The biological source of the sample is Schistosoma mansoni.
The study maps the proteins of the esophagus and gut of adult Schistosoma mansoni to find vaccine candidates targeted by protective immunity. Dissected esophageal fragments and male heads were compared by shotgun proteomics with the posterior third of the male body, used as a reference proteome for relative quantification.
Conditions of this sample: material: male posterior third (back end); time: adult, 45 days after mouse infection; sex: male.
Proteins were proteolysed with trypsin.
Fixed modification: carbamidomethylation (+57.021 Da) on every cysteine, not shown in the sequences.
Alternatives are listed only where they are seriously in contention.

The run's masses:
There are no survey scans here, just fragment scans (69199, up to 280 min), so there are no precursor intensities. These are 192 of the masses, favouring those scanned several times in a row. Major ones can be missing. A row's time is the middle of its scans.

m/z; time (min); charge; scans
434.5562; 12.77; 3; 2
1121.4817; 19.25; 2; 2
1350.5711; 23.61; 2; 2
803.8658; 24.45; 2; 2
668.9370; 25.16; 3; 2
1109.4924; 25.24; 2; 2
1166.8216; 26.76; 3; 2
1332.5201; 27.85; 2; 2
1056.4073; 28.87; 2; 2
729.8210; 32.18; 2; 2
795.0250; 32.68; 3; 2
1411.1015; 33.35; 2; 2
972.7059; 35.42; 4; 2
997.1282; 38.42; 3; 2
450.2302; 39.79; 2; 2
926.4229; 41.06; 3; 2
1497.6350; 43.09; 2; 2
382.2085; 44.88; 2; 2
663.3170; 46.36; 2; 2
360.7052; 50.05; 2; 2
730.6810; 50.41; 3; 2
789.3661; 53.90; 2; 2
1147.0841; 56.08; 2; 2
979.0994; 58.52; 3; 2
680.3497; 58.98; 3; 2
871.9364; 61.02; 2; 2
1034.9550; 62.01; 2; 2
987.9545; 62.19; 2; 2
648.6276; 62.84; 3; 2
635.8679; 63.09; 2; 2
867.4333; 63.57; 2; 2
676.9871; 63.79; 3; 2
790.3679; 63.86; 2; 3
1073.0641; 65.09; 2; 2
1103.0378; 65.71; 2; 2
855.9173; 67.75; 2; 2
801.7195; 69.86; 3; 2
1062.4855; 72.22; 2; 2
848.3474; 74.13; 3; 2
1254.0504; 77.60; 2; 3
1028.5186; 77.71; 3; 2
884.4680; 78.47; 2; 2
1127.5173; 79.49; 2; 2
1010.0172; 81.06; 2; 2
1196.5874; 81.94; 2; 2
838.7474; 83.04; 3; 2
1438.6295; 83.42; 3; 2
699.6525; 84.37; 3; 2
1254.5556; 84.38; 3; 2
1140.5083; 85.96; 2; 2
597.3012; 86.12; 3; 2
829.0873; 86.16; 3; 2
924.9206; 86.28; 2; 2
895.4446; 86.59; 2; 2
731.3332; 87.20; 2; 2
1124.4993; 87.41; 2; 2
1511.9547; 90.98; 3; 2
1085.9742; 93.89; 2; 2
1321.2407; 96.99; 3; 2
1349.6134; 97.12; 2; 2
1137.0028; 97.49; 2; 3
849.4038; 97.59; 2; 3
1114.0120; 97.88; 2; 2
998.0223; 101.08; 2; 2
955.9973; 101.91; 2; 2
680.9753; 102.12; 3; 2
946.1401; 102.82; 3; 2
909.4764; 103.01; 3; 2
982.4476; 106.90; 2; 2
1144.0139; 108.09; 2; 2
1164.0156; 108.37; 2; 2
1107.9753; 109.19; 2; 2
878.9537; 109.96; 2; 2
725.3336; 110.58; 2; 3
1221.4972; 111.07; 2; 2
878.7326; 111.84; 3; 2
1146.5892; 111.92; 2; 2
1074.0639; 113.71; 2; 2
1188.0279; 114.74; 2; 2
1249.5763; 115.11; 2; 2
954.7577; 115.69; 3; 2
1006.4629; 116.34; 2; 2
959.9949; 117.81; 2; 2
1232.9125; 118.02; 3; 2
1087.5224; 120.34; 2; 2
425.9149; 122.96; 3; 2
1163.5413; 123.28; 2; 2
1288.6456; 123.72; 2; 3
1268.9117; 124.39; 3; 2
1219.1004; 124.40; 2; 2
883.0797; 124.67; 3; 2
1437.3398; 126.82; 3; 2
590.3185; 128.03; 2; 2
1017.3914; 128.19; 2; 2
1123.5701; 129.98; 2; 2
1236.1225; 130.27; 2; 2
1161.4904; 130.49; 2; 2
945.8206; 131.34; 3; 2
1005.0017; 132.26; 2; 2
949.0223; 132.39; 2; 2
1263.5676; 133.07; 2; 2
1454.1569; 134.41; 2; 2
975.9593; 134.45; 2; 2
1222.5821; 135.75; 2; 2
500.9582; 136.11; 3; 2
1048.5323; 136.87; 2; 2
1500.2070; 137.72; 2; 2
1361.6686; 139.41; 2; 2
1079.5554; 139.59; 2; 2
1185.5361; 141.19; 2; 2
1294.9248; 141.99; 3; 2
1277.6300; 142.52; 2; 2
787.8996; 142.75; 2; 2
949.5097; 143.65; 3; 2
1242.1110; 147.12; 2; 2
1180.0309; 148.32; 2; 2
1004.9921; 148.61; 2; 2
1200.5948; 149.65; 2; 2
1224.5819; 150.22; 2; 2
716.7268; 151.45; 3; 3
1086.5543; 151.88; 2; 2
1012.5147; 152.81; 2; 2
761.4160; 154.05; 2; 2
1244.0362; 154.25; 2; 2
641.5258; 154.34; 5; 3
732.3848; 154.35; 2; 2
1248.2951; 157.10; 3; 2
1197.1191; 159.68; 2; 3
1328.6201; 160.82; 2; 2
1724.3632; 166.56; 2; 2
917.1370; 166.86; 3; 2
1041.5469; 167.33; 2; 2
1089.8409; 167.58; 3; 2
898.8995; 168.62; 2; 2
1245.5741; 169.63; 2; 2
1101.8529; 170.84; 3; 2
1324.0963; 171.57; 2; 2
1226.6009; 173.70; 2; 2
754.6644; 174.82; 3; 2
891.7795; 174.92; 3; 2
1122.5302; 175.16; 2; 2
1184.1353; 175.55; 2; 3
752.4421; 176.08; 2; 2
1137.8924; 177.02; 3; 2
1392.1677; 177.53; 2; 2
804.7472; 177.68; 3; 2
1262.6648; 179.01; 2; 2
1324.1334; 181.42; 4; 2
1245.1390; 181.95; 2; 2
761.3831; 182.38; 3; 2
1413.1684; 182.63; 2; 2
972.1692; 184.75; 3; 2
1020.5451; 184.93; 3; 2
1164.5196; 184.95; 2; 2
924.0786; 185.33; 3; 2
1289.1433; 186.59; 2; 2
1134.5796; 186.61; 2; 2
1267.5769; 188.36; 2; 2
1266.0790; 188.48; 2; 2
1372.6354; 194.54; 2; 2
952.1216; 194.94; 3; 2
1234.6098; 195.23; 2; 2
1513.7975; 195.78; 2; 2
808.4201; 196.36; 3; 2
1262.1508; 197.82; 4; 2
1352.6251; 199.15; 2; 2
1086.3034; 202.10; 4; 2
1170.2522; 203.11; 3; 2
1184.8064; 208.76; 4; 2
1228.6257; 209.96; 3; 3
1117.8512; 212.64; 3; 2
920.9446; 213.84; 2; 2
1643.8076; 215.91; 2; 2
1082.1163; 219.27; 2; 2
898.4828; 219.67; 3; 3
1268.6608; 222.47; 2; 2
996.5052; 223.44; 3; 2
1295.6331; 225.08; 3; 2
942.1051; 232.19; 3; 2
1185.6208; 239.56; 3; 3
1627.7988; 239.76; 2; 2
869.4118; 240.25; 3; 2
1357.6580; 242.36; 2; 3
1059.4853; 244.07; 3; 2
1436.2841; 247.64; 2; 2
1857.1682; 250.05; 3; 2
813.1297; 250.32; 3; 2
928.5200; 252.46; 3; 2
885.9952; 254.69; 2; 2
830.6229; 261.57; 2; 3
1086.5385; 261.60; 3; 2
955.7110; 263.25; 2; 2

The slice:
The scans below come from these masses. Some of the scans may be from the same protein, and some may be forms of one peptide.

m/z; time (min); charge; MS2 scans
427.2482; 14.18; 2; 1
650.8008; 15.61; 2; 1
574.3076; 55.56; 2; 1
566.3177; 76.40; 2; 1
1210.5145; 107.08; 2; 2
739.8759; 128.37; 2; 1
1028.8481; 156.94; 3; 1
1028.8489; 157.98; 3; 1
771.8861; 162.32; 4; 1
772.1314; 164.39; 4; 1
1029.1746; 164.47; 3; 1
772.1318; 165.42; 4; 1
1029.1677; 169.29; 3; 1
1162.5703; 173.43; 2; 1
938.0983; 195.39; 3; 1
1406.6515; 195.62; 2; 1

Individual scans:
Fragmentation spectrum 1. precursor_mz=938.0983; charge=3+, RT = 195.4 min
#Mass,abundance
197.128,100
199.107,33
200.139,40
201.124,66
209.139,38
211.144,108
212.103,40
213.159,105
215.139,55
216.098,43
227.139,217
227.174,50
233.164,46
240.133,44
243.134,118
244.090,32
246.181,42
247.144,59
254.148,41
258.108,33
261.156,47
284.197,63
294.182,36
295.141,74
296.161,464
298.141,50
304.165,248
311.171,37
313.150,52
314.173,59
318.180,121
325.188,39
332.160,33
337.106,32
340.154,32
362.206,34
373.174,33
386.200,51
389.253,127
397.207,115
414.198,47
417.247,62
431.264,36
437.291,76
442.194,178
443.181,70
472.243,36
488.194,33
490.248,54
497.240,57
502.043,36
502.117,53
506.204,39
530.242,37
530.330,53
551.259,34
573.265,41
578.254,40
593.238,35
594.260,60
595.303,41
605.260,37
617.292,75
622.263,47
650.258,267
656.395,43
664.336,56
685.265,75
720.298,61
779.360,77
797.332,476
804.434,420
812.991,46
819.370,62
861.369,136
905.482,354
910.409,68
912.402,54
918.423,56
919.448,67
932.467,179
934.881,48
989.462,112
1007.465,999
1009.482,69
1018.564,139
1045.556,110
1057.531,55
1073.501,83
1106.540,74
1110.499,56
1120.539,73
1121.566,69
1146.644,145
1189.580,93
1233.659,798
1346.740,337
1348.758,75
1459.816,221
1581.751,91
Peak annotations:
mz,ion
506.204,y4
593.238,y5 +S
650.258,y6 +G
797.332,y7 +F
910.409,y8 +L
1007.465,y9 +P
1120.539,y10 +L
227.139,b2 +[Acetyl]-AL
314.173,b3 +S
373.174,y3-H2O
488.194,y4-H2O
989.462,y9-H2O
296.161,b3-H2O
397.207,b4-H2O
295.141,internal PSQ-H2O
313.150,internal PSQ
318.180,internal LFG
386.200,internal GTNL
414.198,internal TPSQ
442.194,internal PSQE
617.292,internal PLFGSD
Rank 1: [Acetyl]-ALSTPSQEYSWQGTNLPLFGSDEDK
Conf.: 0.90
Likely also present: VFGIILSQITPFGSLQR/2 at m/z 938.53, with b2 247.144, b3 304.165, b4 417.247, b5 530.330, y7 804.434, y8 905.482, y9 1018.564, y11 1233.659, y12 1346.740, y13 1459.816

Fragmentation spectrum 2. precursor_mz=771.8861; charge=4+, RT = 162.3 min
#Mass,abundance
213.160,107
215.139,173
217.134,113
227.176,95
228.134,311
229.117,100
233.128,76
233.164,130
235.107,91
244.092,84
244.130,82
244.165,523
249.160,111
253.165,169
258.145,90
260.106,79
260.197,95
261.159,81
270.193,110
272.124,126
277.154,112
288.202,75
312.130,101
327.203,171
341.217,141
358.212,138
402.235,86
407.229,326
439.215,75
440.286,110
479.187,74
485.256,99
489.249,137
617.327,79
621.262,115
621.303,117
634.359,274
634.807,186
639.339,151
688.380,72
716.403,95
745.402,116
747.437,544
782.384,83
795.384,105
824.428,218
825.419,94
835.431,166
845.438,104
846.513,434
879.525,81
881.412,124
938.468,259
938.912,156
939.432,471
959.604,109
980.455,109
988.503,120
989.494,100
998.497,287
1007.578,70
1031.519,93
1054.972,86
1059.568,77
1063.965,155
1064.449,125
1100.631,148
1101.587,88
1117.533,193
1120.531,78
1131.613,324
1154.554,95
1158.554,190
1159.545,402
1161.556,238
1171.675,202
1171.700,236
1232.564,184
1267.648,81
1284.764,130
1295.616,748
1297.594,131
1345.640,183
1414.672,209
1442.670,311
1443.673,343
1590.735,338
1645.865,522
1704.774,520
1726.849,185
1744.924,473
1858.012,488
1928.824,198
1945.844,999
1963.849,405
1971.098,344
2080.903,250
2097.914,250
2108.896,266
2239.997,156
Peak annotations:
mz,ion
244.165,y2 +PK
407.229,y3 +Y
634.359,y5 +NI
747.437,y6 +L
846.513,y7 +V
959.604,y8 +I
270.193,b2 +IR
938.468,b8
1158.554,b10 +YG
1295.616,b11 +H
1442.670,b12 +F
795.384,b13++ +F
617.327,y5-NH3
253.165,b2-NH3
1945.844,b17-NH3
2108.896,b18-NH3
1054.972,b18-NH3++
327.203,internal VLN
341.217,internal LNI
440.286,internal IVLN
1443.673,b12 iso1
Rank 1: IRPVNENDYGHFFNGDSYIVLNIYPK
Conf.: 0.90

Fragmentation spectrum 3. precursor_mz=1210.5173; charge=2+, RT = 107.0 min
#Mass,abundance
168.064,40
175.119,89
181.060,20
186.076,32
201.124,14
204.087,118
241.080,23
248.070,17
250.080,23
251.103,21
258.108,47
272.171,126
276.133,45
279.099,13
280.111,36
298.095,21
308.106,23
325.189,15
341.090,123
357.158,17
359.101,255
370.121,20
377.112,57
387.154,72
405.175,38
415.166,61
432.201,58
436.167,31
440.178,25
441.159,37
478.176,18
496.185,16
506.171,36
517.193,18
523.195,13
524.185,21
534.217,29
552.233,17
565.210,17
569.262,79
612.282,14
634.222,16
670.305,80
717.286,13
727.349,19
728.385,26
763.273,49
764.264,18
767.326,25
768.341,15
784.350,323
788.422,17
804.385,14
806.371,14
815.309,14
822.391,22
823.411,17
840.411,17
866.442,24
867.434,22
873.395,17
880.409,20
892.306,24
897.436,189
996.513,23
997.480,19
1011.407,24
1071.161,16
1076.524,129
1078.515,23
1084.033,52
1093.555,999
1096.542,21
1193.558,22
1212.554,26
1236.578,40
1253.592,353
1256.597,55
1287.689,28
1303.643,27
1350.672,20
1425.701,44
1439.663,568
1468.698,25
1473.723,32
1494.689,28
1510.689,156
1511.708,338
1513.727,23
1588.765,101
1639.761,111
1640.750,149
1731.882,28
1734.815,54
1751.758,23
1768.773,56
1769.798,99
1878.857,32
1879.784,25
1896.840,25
Peak annotations:
mz,ion
175.119,y1 +R
272.171,y2 +P
432.201,y3 +C
569.262,y4 +H
670.305,y5 +T
784.350,y6 +N
897.436,y7 +I
996.513,y8 +V
1093.555,y9 +P
1253.592,y10 +C
1439.663,y11 +W
1510.689,y12 +A
1639.761,y13 +E
1768.773,y14 +E
1896.840,y15 +Q
377.112,b3 +ESC
524.185,b4 +F
552.233,y4-NH3
767.326,y6-NH3
880.409,y7-NH3
1076.524,y9-NH3
1236.578,y10-NH3
1751.758,y14-NH3
1878.857,y15-H2O
359.101,b3-H2O
506.171,b4-H2O
634.222,b5-H2O
763.273,b6-H2O
764.264,b6-NH3
892.306,b7-H2O
496.185,a4
248.070,internal SC
258.108,internal QE
276.133,internal FQ
280.111,internal CF-CO
298.095,internal HC
308.106,internal CF
357.158,internal CPV
405.175,internal FQE
436.167,internal CFQ
523.195,internal SCFQ
534.217,internal FQEE
565.210,internal CFQE
Rank 1: ESCFQEEAWCPVINTHCPR
Conf.: 0.99

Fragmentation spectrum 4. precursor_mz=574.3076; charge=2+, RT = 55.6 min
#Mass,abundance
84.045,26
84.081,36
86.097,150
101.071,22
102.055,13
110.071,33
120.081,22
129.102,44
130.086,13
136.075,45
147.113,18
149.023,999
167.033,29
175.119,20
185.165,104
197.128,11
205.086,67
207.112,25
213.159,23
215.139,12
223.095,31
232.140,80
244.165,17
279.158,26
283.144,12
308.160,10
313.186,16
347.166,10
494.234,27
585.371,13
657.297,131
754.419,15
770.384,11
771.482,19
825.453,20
Peak annotations:
mz,ion
175.119,y1 +R
585.371,y5-CH4SO
84.045,imm(Q-NH3)
86.097,imm(L/I)
101.071,imm(Q)
Rank 1: SPQSVTLLM[Oxidation]R
Conf.: 0.50
Competing matches: TYKPPRCPK via the M+1 peak (prob. 0.05)

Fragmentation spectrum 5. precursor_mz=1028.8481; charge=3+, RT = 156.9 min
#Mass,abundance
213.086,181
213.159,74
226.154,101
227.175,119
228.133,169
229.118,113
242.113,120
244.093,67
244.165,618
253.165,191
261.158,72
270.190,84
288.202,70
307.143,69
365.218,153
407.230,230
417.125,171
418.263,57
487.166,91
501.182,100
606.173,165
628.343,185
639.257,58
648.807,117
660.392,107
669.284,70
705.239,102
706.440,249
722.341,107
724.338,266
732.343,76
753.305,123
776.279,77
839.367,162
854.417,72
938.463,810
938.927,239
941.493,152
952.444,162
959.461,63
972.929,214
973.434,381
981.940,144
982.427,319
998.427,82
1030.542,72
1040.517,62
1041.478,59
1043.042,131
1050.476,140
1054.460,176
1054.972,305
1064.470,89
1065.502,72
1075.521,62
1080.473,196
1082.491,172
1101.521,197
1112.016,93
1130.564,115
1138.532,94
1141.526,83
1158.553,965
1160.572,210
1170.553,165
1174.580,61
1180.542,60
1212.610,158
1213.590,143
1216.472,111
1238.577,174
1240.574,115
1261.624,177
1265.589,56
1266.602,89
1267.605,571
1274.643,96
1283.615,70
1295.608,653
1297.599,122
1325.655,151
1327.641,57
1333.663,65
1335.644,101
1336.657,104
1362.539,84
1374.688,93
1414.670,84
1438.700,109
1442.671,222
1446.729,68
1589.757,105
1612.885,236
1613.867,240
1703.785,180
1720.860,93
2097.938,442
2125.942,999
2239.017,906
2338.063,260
Same neutral mass as scan 2, at another charge, but 5 min earlier. Recurring here: that scan's b2, b8, b10, b11, b12, y2 and y3.
Peak annotations:
mz,ion
244.165,y2 +PK
407.230,y3 +Y
270.190,b2 +IR
938.463,b8
1101.521,b9 +Y
1158.553,b10 +G
1295.608,b11 +H
1442.671,b12 +F
1589.757,b13 +F
1703.785,b14 +N
981.940,b17++ +GDS
2125.942,b18 +Y
2239.017,b19 +I
2338.063,b20 +V
226.154,y2-H2O
1065.502,y18-NH3++
253.165,b2-NH3
1141.526,b10-NH3
972.929,b17-H2O++
973.434,b17-NH3++
1054.460,b18-H2O++
1054.972,b18-NH3++
2097.938,a18
213.159,internal IV
228.133,internal LN
244.093,internal NE
669.284,internal PVNEND
Rank 1: IRPVNENDYGHFFNGDSYIVLNIYPK
Conf.: 0.99
Likely also present: M[Oxidation]M[Oxidation]SGIHQDAPDFIEMSTEQEILETGIK/3 at m/z 1028.14, with y4 418.263, y6 660.392, b12 1362.539, y15 1720.860

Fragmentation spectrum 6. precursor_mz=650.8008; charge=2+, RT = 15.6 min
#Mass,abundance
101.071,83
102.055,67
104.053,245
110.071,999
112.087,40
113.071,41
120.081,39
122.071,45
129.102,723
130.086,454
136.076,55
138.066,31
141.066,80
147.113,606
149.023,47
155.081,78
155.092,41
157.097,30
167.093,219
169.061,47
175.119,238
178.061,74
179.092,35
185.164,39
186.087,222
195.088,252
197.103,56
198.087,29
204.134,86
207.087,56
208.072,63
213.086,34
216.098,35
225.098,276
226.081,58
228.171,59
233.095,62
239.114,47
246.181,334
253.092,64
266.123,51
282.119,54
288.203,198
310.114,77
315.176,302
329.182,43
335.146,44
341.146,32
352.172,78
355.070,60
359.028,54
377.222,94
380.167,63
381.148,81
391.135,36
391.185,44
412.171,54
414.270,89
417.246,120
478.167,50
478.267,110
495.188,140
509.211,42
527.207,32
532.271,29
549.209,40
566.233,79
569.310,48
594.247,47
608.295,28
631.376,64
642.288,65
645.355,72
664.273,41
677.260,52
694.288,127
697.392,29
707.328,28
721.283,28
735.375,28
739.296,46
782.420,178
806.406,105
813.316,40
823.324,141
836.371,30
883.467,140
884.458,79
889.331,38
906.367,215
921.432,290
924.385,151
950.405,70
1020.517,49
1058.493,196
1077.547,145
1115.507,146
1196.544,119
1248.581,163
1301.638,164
Peak annotations:
mz,ion
147.113,y1 +K
246.181,y2 +V
377.222,y3 +M
478.267,y4 +T
735.375,y6 +QE
806.406,y7 +A
921.432,y8 +D
1058.493,y9 +H
1115.507,y10 +G
186.087,b2 +NA
380.167,b4 +GH
495.188,b5 +D
566.233,b6 +A
694.288,b7 +Q
823.324,b8 +E
412.171,b8++
924.385,b9 +T
129.102,y1-H2O
130.086,y1-NH3
228.171,y2-H2O
169.061,b2-NH3
225.098,b3-H2O
226.081,b3-NH3
478.167,b5-NH3
549.209,b6-NH3
677.260,b7-NH3
906.367,b9-H2O
352.172,a4
642.288,prec-NH3++
167.093,internal GH-CO
195.088,internal GH
233.095,internal TM
253.092,internal HD
266.123,internal AGH
310.114,internal GHD
381.148,internal AGHD
101.071,imm(Q)
102.055,imm(E)
104.053,imm(M)
110.071,imm(H)
Rank 1: NAGHDAQETMVK
Conf.: 0.99

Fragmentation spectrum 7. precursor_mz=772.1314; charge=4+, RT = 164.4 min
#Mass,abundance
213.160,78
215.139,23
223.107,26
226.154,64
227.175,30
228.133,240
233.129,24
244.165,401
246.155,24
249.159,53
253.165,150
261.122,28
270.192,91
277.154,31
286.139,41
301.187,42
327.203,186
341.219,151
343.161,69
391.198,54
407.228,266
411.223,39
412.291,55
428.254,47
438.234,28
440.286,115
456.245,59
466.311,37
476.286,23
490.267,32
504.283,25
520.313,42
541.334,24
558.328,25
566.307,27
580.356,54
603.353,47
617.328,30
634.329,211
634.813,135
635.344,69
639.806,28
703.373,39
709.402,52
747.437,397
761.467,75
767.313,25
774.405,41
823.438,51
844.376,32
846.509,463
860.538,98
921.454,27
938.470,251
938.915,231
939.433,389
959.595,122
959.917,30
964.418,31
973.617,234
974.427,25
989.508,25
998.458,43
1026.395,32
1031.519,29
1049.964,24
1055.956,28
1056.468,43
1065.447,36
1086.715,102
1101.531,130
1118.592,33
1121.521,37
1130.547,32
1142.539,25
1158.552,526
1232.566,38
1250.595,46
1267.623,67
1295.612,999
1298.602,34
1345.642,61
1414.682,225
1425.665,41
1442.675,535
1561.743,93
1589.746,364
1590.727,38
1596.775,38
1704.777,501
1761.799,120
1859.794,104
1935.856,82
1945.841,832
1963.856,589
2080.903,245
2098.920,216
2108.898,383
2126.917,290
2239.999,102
Relative to scan 5, this peptide measures about 0.97 Da heavier. Recurring here: scan 5's b8, b9, b10, b11, b12, b13, y2 and y3. Shifted by that mass: scan 5's b14 to 1704.777, b18 to 2126.917, b19 to 2239.999.
Peak annotations:
mz,ion
244.165,y2 +PK
407.228,y3 +Y
520.313,y4 +I
747.437,y6 +LN
846.509,y7 +V
959.595,y8 +I
270.192,b2 +IR
466.311,b4 +PV
580.356,b5 +N
709.402,b6 +E
823.438,b7 +N
938.470,b8 +D
1101.531,b9 +Y
1158.552,b10 +G
1295.612,b11 +H
1442.675,b12 +F
1589.746,b13 +F
1704.777,b14 +N[Deamidated]
1761.799,b15 +G
938.915,b16++ +D
1963.856,b17 +S
2126.917,b18 +Y
2239.999,b19 +I
226.154,y2-H2O
617.328,y5-NH3
253.165,b2-NH3
1425.665,b12-NH3
844.376,b14-NH3++
1859.794,b16-NH3
1945.841,b17-H2O
2108.898,b18-H2O
1267.623,a11
1414.682,a12
1561.743,a13
1935.856,a17
2098.920,a18
213.160,internal IV
228.133,internal LN
233.129,internal YP-CO
249.159,internal YI-CO
261.122,internal YP
277.154,internal YI
327.203,internal VLN
341.219,internal LNI
343.161,internal VNE
391.198,internal NIY
440.286,internal IVLN
504.283,internal LNIY
Rank 1: IRPVNENDYGHFFN[Deamidated]GDSYIVLNIYPK
Conf.: 0.95

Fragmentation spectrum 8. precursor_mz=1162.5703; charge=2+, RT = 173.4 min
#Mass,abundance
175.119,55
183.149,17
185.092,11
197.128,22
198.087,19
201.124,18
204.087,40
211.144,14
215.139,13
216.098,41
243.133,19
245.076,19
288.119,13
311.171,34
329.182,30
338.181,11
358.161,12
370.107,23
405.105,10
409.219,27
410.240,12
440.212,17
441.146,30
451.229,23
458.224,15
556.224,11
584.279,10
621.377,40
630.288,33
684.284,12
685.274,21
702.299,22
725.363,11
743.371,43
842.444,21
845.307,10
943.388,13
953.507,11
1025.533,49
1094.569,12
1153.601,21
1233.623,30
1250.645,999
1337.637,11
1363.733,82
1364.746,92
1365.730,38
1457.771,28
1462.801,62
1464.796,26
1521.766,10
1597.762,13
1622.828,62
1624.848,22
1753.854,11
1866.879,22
Peak annotations:
mz,ion
175.119,y1 +R
338.181,y2 +Y
409.219,y3 +A
621.377,y5 +LV
1025.533,y9
1153.601,y11 +GA
1250.645,y12 +P
1363.733,y13 +I
1462.801,y14 +V
1622.828,y15 +C
1866.879,y17 +DE
216.098,b2 +NT
329.182,b3 +L
458.224,b4 +E
702.299,b6 +DE
1233.623,y12-NH3
198.087,b2-H2O
311.171,b3-H2O
440.212,b4-H2O
556.224,b5-NH3
684.284,b6-H2O
685.274,b6-NH3
845.307,b7-NH3
943.388,b8-H2O
183.149,internal IP-CO
197.128,internal TL-H2O
211.144,internal IP
215.139,internal TL
243.133,internal LE
245.076,internal ED
358.161,internal LED
405.105,internal DEC
1364.746,y13 iso1
Rank 1: NTLEDECVIPGAGAFELVAYR
Conf.: 0.99

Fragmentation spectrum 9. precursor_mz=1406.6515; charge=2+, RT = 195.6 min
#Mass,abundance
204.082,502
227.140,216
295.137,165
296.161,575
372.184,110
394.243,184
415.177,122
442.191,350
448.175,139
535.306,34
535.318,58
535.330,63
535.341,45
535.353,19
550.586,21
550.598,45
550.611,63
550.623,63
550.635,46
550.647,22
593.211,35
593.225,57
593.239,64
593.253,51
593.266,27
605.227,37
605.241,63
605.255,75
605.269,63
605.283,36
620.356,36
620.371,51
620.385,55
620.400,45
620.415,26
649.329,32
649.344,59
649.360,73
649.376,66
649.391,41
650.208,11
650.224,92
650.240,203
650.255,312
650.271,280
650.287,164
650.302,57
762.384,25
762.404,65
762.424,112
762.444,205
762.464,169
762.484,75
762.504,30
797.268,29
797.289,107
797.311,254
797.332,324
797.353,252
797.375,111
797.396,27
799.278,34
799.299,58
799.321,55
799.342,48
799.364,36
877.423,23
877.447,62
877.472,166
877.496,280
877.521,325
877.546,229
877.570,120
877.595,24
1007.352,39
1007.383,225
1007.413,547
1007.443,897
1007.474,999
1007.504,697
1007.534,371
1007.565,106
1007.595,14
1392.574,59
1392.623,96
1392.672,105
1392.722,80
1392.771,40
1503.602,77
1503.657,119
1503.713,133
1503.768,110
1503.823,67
Same neutral mass as scan 1, at another charge and at about the same time. Recurring here: scan 1's b2, y5, y6, y7 and y9.
Peak annotations:
mz,ion
593.239,y5
650.255,y6 +G
797.332,y7 +F
1007.474,y9 +PL
1392.672,y13
227.140,b2 +[Acetyl]-AL
1503.713,y14-NH3
296.161,b3-H2O
442.191,internal PSQE
605.255,internal PSQEY
Rank 1: [Acetyl]-ALSTPSQEYSWQGTNLPLFGSDEDK
Conf.: 0.90

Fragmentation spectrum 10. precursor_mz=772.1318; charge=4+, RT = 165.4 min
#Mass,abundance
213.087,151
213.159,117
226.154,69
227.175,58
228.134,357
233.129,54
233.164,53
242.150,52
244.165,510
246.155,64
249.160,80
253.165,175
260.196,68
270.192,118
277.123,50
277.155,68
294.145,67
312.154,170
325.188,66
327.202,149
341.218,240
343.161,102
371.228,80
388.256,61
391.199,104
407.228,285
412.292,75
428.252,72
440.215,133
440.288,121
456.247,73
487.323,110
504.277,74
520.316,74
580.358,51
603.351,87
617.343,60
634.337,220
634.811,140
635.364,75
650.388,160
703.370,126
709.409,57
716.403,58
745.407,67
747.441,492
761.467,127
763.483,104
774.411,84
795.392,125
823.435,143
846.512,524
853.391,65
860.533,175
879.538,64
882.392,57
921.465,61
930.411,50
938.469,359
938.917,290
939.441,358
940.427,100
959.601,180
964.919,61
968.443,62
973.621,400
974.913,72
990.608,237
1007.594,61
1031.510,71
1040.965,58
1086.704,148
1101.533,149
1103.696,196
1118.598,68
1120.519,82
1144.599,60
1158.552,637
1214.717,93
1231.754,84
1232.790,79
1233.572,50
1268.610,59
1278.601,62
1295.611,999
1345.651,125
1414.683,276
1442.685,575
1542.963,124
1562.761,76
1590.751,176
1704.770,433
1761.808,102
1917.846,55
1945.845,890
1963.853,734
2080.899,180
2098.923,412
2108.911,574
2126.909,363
The same precursor as scan 7. Shared peaks include scan 7's b17, b18, y2, y3, y4, y6, y7 and y8.
Peak annotations:
mz,ion
244.165,y2 +PK
407.228,y3 +Y
520.316,y4 +I
747.441,y6 +LN
846.512,y7 +V
959.601,y8 +I
939.441,y24+++
270.192,b2 +IR
580.358,b5 +PVN
709.409,b6 +E
823.435,b7 +N
938.469,b8 +D
1101.533,b9 +Y
1158.552,b10 +G
1295.611,b11 +H
1442.685,b12 +F
795.392,b13++ +F
1704.770,b14 +N[Deamidated]
1761.808,b15 +G
938.917,b16++ +D
1963.853,b17 +S
2126.909,b18 +Y
1120.519,b19++ +I
226.154,y2-H2O
253.165,b2-NH3
1278.601,b11-NH3
930.411,b16-NH3++
1945.845,b17-H2O
2108.911,b18-H2O
1414.683,a12
2098.923,a18
213.159,internal IV
228.134,internal LN
249.160,internal YI-CO
277.155,internal YI
327.202,internal VLN
341.218,internal LNI
343.161,internal VNE
391.199,internal NIY
440.215,internal PVNE
440.288,internal IVLN
Rank 1: IRPVNENDYGHFFN[Deamidated]GDSYIVLNIYPK
Conf.: 0.95

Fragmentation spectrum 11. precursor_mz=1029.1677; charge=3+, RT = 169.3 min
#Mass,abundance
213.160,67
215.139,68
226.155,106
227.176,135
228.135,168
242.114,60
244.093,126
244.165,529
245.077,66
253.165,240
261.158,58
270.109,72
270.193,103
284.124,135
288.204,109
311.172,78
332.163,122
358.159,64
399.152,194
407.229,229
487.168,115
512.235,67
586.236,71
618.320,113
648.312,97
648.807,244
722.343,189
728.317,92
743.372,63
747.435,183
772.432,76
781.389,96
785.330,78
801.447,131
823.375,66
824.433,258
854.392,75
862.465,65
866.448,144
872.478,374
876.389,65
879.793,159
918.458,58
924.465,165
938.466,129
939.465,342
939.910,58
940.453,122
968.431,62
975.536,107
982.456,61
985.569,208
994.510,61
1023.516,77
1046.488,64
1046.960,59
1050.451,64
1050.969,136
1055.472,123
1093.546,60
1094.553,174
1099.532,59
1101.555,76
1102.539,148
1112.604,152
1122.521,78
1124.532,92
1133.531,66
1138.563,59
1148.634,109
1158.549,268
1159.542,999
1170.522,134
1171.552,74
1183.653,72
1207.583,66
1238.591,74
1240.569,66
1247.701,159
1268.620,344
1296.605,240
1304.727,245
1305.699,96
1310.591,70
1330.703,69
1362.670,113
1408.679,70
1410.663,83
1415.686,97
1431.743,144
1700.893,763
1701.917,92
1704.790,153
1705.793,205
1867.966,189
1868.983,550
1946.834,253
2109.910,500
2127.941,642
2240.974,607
The same neutral mass as scan 7, in a different charge state, but 5 min later. A modification may sit on another residue here, which would move the fragments between the two sites. Recurring here: that scan's b2, b14, y2, y3 and y6.
Peak annotations:
mz,ion
244.165,y2 +PK
407.229,y3 +Y
747.435,y6 +LNI
1310.591,y22++
1408.679,y24++ +PV
270.193,b2 +IR
824.433,b7
939.465,b8 +D
1102.539,b9 +Y
1159.542,b10 +G
1296.605,b11 +H
648.807,b11++
722.343,b12++ +F
1704.790,b14 +FN
982.456,b17++ +GDS
226.155,y2-H2O
253.165,b2-NH3
1946.834,b17-NH3
2109.910,b18-NH3
1055.472,b18-NH3++
1023.516,prec-NH3+++
311.172,internal PVN
1705.793,b14 iso1
Rank 1: IRPVNEN[Deamidated]DYGHFFNGDSYIVLNIYPK
Conf.: 0.60
Competing matches: IRPVN[Deamidated]ENDYGHFFNGDSYIVLNIYPK (prob. 0.25)

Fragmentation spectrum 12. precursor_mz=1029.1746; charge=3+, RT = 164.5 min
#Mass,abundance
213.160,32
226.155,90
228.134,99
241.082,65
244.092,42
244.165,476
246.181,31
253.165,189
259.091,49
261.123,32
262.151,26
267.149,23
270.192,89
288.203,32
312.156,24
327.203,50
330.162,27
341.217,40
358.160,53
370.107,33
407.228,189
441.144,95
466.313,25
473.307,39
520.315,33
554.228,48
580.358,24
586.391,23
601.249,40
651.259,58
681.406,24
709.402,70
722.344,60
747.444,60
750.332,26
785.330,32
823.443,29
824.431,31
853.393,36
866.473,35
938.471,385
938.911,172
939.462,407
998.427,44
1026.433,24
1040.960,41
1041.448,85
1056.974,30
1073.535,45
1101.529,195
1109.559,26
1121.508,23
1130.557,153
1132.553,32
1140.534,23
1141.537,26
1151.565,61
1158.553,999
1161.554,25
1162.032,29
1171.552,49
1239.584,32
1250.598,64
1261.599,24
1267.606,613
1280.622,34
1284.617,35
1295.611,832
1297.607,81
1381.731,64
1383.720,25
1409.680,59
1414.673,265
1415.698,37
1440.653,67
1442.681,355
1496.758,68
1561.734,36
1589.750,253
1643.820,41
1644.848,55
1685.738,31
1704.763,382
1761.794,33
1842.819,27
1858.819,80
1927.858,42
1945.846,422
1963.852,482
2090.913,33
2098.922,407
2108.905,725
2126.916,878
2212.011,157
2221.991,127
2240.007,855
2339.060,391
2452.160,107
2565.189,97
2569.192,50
The same neutral mass as scan 10, in a different charge state. The peaks in common include scan 10's b15, b16++, b17, b18, y2, y3, y4 and y6.
Peak annotations:
mz,ion
244.165,y2 +PK
407.228,y3 +Y
520.315,y4 +I
747.444,y6 +LN
1381.731,y12
1496.758,y13 +N[Deamidated]
1643.820,y14 +F
270.192,b2 +IR
466.313,b4 +PV
580.358,b5 +N
709.402,b6 +E
823.443,b7 +N
938.471,b8 +D
1101.529,b9 +Y
1158.553,b10 +G
1295.611,b11 +H
1442.681,b12 +F
1589.750,b13 +F
1704.763,b14 +N[Deamidated]
1761.794,b15 +G
938.911,b16++ +D
1963.852,b17 +S
2126.916,b18 +Y
2240.007,b19 +I
2339.060,b20 +V
2452.160,b21 +L
226.155,y2-H2O
253.165,b2-NH3
1140.534,b10-H2O
1141.537,b10-NH3
1858.819,b16-H2O
1945.846,b17-H2O
2108.905,b18-H2O
2221.991,b19-H2O
681.406,a6
1073.535,a9
1130.557,a10
2098.922,a18
2212.011,a19
213.160,internal IV
228.134,internal LN
244.092,internal NE
261.123,internal YP
327.203,internal VLN
341.217,internal LNI
Rank 1: IRPVNENDYGHFFN[Deamidated]GDSYIVLNIYPK
Conf.: 0.99

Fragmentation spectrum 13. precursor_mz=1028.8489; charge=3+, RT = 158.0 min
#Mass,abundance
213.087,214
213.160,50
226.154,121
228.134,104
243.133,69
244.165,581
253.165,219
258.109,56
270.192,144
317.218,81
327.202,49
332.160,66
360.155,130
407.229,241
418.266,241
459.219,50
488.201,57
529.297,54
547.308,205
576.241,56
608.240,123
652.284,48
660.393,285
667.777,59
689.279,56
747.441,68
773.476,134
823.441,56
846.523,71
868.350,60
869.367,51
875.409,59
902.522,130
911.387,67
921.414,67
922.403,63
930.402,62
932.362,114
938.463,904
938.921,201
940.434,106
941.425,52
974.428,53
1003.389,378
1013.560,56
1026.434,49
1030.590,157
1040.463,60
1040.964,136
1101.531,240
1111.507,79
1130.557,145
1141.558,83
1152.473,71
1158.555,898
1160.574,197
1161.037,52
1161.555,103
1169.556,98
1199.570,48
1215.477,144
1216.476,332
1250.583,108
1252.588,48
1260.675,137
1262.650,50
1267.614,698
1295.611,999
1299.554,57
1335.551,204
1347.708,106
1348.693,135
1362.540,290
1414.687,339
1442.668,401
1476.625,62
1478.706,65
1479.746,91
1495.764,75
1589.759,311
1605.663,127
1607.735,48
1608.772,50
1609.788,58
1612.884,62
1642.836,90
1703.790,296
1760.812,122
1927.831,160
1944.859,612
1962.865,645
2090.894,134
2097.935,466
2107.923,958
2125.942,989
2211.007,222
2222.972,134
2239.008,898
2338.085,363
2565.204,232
The same precursor as scan 5. Shared peaks include that scan's b12, b13, b14, b18, b19, b20, y2 and y3.
Peak annotations:
mz,ion
244.165,y2 +PK
407.229,y3 +Y
747.441,y6 +LNI
846.523,y7 +V
1495.764,y13
1642.836,y14 +F
270.192,b2 +IR
823.441,b7
938.463,b8 +D
1101.531,b9 +Y
1158.555,b10 +G
1295.611,b11 +H
1442.668,b12 +F
1589.759,b13 +F
1703.790,b14 +N
1760.812,b15 +G
1962.865,b17 +DS
2125.942,b18 +Y
2239.008,b19 +I
2338.085,b20 +V
1169.556,b20++
2565.204,b22 +LN
226.154,y2-H2O
253.165,b2-NH3
1944.859,b17-H2O
2107.923,b18-H2O
1111.507,b19-NH3++
1161.037,b20-NH3++
1130.557,a10
1267.614,a11
1414.687,a12
2097.935,a18
213.160,internal IV
228.134,internal LN
327.202,internal VLN
Rank 1: IRPVNENDYGHFFNGDSYIVLNIYPK
Conf.: 0.99
Likely also present: M[Oxidation]M[Oxidation]SGIHQDAPDFIEMSTEQEILETGIK/3 at m/z 1028.14, with y3 317.218, y4 418.266, y5 547.308, y6 660.393, b6 689.279, y7 773.476, y8 902.522, b8 932.362, b9 1003.389, b11 1215.477, y11 1260.675, b12 1362.540

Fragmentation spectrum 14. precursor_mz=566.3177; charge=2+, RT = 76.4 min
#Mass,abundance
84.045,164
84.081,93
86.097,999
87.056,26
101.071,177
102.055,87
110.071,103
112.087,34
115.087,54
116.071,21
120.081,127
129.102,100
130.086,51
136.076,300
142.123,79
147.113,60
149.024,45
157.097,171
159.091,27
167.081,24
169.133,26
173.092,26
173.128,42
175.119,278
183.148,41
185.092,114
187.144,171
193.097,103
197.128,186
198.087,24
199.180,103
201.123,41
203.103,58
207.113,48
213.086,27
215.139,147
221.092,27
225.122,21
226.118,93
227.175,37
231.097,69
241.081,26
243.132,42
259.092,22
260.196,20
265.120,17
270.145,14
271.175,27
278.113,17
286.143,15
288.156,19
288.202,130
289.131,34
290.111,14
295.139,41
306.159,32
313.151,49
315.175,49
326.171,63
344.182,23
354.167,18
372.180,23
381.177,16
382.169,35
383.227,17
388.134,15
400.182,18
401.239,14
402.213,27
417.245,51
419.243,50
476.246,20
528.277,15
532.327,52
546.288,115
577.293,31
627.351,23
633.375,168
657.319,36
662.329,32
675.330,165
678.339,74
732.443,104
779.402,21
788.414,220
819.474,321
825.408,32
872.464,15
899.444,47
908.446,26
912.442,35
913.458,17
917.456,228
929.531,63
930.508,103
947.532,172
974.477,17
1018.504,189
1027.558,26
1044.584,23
Peak annotations:
mz,ion
175.119,y1 +R
306.159,y2 +M
419.243,y3 +L
532.327,y4 +L
633.375,y5 +T
732.443,y6 +V
819.474,y7 +S
947.532,y8 +Q
1044.584,y9 +P
185.092,b2 +SP
313.151,b3 +Q
400.182,b4 +S
289.131,y2-NH3
402.213,y3-NH3
401.239,y7-H2O++
930.508,y8-NH3
1027.558,y9-NH3
167.081,b2-H2O
295.139,b3-H2O
382.169,b4-H2O
157.097,a2
270.145,internal SVT-H2O
288.156,internal SVT
84.045,imm(Q-NH3)
86.097,imm(L/I)
101.071,imm(Q)
112.087,imm(R-NH3)
Rank 1: SPQSVTLLMR
Conf.: 0.90
Likely also present: ITELEEELR/2 at m/z 566.30, with b2 215.139, y2 288.202, b3 344.182, y3 417.245, y4 546.288, y5 675.330, y6 788.414, y7 917.456, y8 1018.504

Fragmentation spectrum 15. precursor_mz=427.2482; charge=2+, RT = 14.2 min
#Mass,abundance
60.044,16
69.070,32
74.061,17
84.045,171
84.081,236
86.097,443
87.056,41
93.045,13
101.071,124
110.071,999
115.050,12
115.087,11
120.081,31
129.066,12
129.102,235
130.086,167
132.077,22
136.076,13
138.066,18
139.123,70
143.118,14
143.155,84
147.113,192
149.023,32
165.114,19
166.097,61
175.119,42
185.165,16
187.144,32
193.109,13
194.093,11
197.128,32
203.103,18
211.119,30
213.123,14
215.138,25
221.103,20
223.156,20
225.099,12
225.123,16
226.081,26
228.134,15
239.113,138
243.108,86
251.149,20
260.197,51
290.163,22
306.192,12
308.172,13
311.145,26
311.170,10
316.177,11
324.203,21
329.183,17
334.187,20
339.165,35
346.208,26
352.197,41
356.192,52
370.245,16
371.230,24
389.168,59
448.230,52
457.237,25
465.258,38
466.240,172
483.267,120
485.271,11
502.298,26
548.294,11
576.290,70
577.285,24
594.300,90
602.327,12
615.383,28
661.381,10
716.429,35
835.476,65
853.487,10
Peak annotations:
mz,ion
147.113,y1 +K
260.197,y2 +I
502.298,y4 +NQ
615.383,y5 +L
716.429,y6 +T
239.113,b2 +HT
352.197,b3 +L
466.240,b4 +N
594.300,b5 +Q
129.102,y1-H2O
130.086,y1-NH3
370.245,y3-H2O
371.230,y3-NH3
485.271,y4-NH3
221.103,b2-H2O
334.187,b3-H2O
448.230,b4-H2O
576.290,b5-H2O
211.119,a2
324.203,a3
853.487,prec
187.144,internal TL-CO
197.128,internal TL-H2O
215.138,internal TL
228.134,internal LN
243.108,internal NQ
311.170,internal TLN-H2O
329.183,internal TLN
356.192,internal LNQ
457.237,internal TLNQ
74.061,imm(T)
84.045,imm(Q-NH3)
84.081,imm(K-NH3)
86.097,imm(L/I)
87.056,imm(N)
101.071,imm(Q)
110.071,imm(H)
Rank 1: HTLNQIK
Conf.: 0.99

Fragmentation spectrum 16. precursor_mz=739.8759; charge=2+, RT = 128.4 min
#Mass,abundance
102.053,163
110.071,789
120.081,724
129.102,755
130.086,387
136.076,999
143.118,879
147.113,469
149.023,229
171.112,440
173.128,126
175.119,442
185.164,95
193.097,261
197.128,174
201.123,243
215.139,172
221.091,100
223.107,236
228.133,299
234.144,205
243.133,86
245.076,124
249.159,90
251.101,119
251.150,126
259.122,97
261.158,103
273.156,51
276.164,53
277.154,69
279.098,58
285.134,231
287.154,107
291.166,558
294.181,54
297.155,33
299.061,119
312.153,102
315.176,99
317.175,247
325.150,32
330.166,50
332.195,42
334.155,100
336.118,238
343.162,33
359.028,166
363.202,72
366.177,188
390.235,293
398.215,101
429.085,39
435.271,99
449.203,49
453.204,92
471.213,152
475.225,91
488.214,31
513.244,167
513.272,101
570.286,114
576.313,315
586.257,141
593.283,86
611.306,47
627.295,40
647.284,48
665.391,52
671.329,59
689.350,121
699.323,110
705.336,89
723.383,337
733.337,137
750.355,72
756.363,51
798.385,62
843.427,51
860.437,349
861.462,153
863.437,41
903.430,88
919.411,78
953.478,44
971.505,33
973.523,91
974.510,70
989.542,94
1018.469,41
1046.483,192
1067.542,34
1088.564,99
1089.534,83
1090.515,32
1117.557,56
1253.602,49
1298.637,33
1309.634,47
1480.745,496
Peak annotations:
mz,ion
147.113,y1 +K
234.144,y2 +S
291.166,y3 +G
390.235,y4 +V
576.313,y5 +W
723.383,y6 +F
860.437,y7 +H
973.523,y8 +I
1088.564,y9 +D
171.112,b2 +GL
228.133,b3 +G
756.363,b7
903.430,b8 +F
129.102,y1-H2O
130.086,y1-NH3
273.156,y3-H2O
488.214,b5-H2O
143.118,a2
193.097,internal GY-CO
221.091,internal GY
251.101,internal YD-CO
251.150,internal IH
279.098,internal YD
285.134,internal HF
334.155,internal FW
336.118,internal GYD
366.177,internal DIH
398.215,internal IHF
449.203,internal LGYD
471.213,internal HFW
513.244,internal DIHF
570.286,internal HFWV
110.071,imm(H)
120.081,imm(F)
136.076,imm(Y)
Rank 1: GLGYDIHFWVGSK
Conf.: 0.99

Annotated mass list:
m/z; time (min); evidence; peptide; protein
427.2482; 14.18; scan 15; HTLNQIK; Putative chaperonin containing t-complex protein 1, zeta subunit, tcpz (G4V5L4)
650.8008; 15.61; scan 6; NAGHDAQETMVK; Putative chaperonin containing t-complex protein 1, zeta subunit, tcpz (G4V5L4)
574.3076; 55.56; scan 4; SPQSVTLLM[Oxidation]R (uncertain); Putative chaperonin containing t-complex protein 1, zeta subunit, tcpz (G4V5L4), if the peptide is right
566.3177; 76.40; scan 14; SPQSVTLLMR; Putative chaperonin containing t-complex protein 1, zeta subunit, tcpz (G4V5L4)
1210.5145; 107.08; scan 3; ESCFQEEAWCPVINTHCPR; Putative gelsolin (A0A3Q0KUI2)
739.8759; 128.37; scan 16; GLGYDIHFWVGSK; Putative gelsolin (A0A3Q0KUI2)
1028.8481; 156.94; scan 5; IRPVNENDYGHFFNGDSYIVLNIYPK; Putative gelsolin (A0A3Q0KUI2)
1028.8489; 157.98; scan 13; IRPVNENDYGHFFNGDSYIVLNIYPK; Putative gelsolin (A0A3Q0KUI2)
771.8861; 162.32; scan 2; IRPVNENDYGHFFNGDSYIVLNIYPK; Putative gelsolin (A0A3Q0KUI2)
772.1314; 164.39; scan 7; IRPVNENDYGHFFN[Deamidated]GDSYIVLNIYPK; Putative gelsolin (A0A3Q0KUI2)
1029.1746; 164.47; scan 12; IRPVNENDYGHFFN[Deamidated]GDSYIVLNIYPK; Putative gelsolin (A0A3Q0KUI2)
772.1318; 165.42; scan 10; IRPVNENDYGHFFN[Deamidated]GDSYIVLNIYPK; Putative gelsolin (A0A3Q0KUI2)
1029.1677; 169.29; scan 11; IRPVNEN[Deamidated]DYGHFFNGDSYIVLNIYPK (site uncertain); Putative gelsolin (A0A3Q0KUI2)
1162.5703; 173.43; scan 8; NTLEDECVIPGAGAFELVAYR; Putative chaperonin containing t-complex protein 1, zeta subunit, tcpz (G4V5L4)
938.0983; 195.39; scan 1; [Acetyl]-ALSTPSQEYSWQGTNLPLFGSDEDK; Putative gelsolin (A0A3Q0KUI2)
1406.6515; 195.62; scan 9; [Acetyl]-ALSTPSQEYSWQGTNLPLFGSDEDK; Putative gelsolin (A0A3Q0KUI2)

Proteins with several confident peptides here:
- Scans 1, 2, 3, 5, 7, 9, 10, 11, 12, 13 and 16: 4 peptides of Putative gelsolin (A0A3Q0KUI2). These scans cover residues 2-26, 31-49, 60-85 and 88-100 of its 373 residues.
- Scans 6, 8, 14 and 15: 4 peptides of Putative chaperonin containing t-complex protein 1, zeta subunit, tcpz (G4V5L4). These scans cover residues 375-384, 389-395, 407-427 and 461-472 of its 547 residues. Scan 4 may belong here too.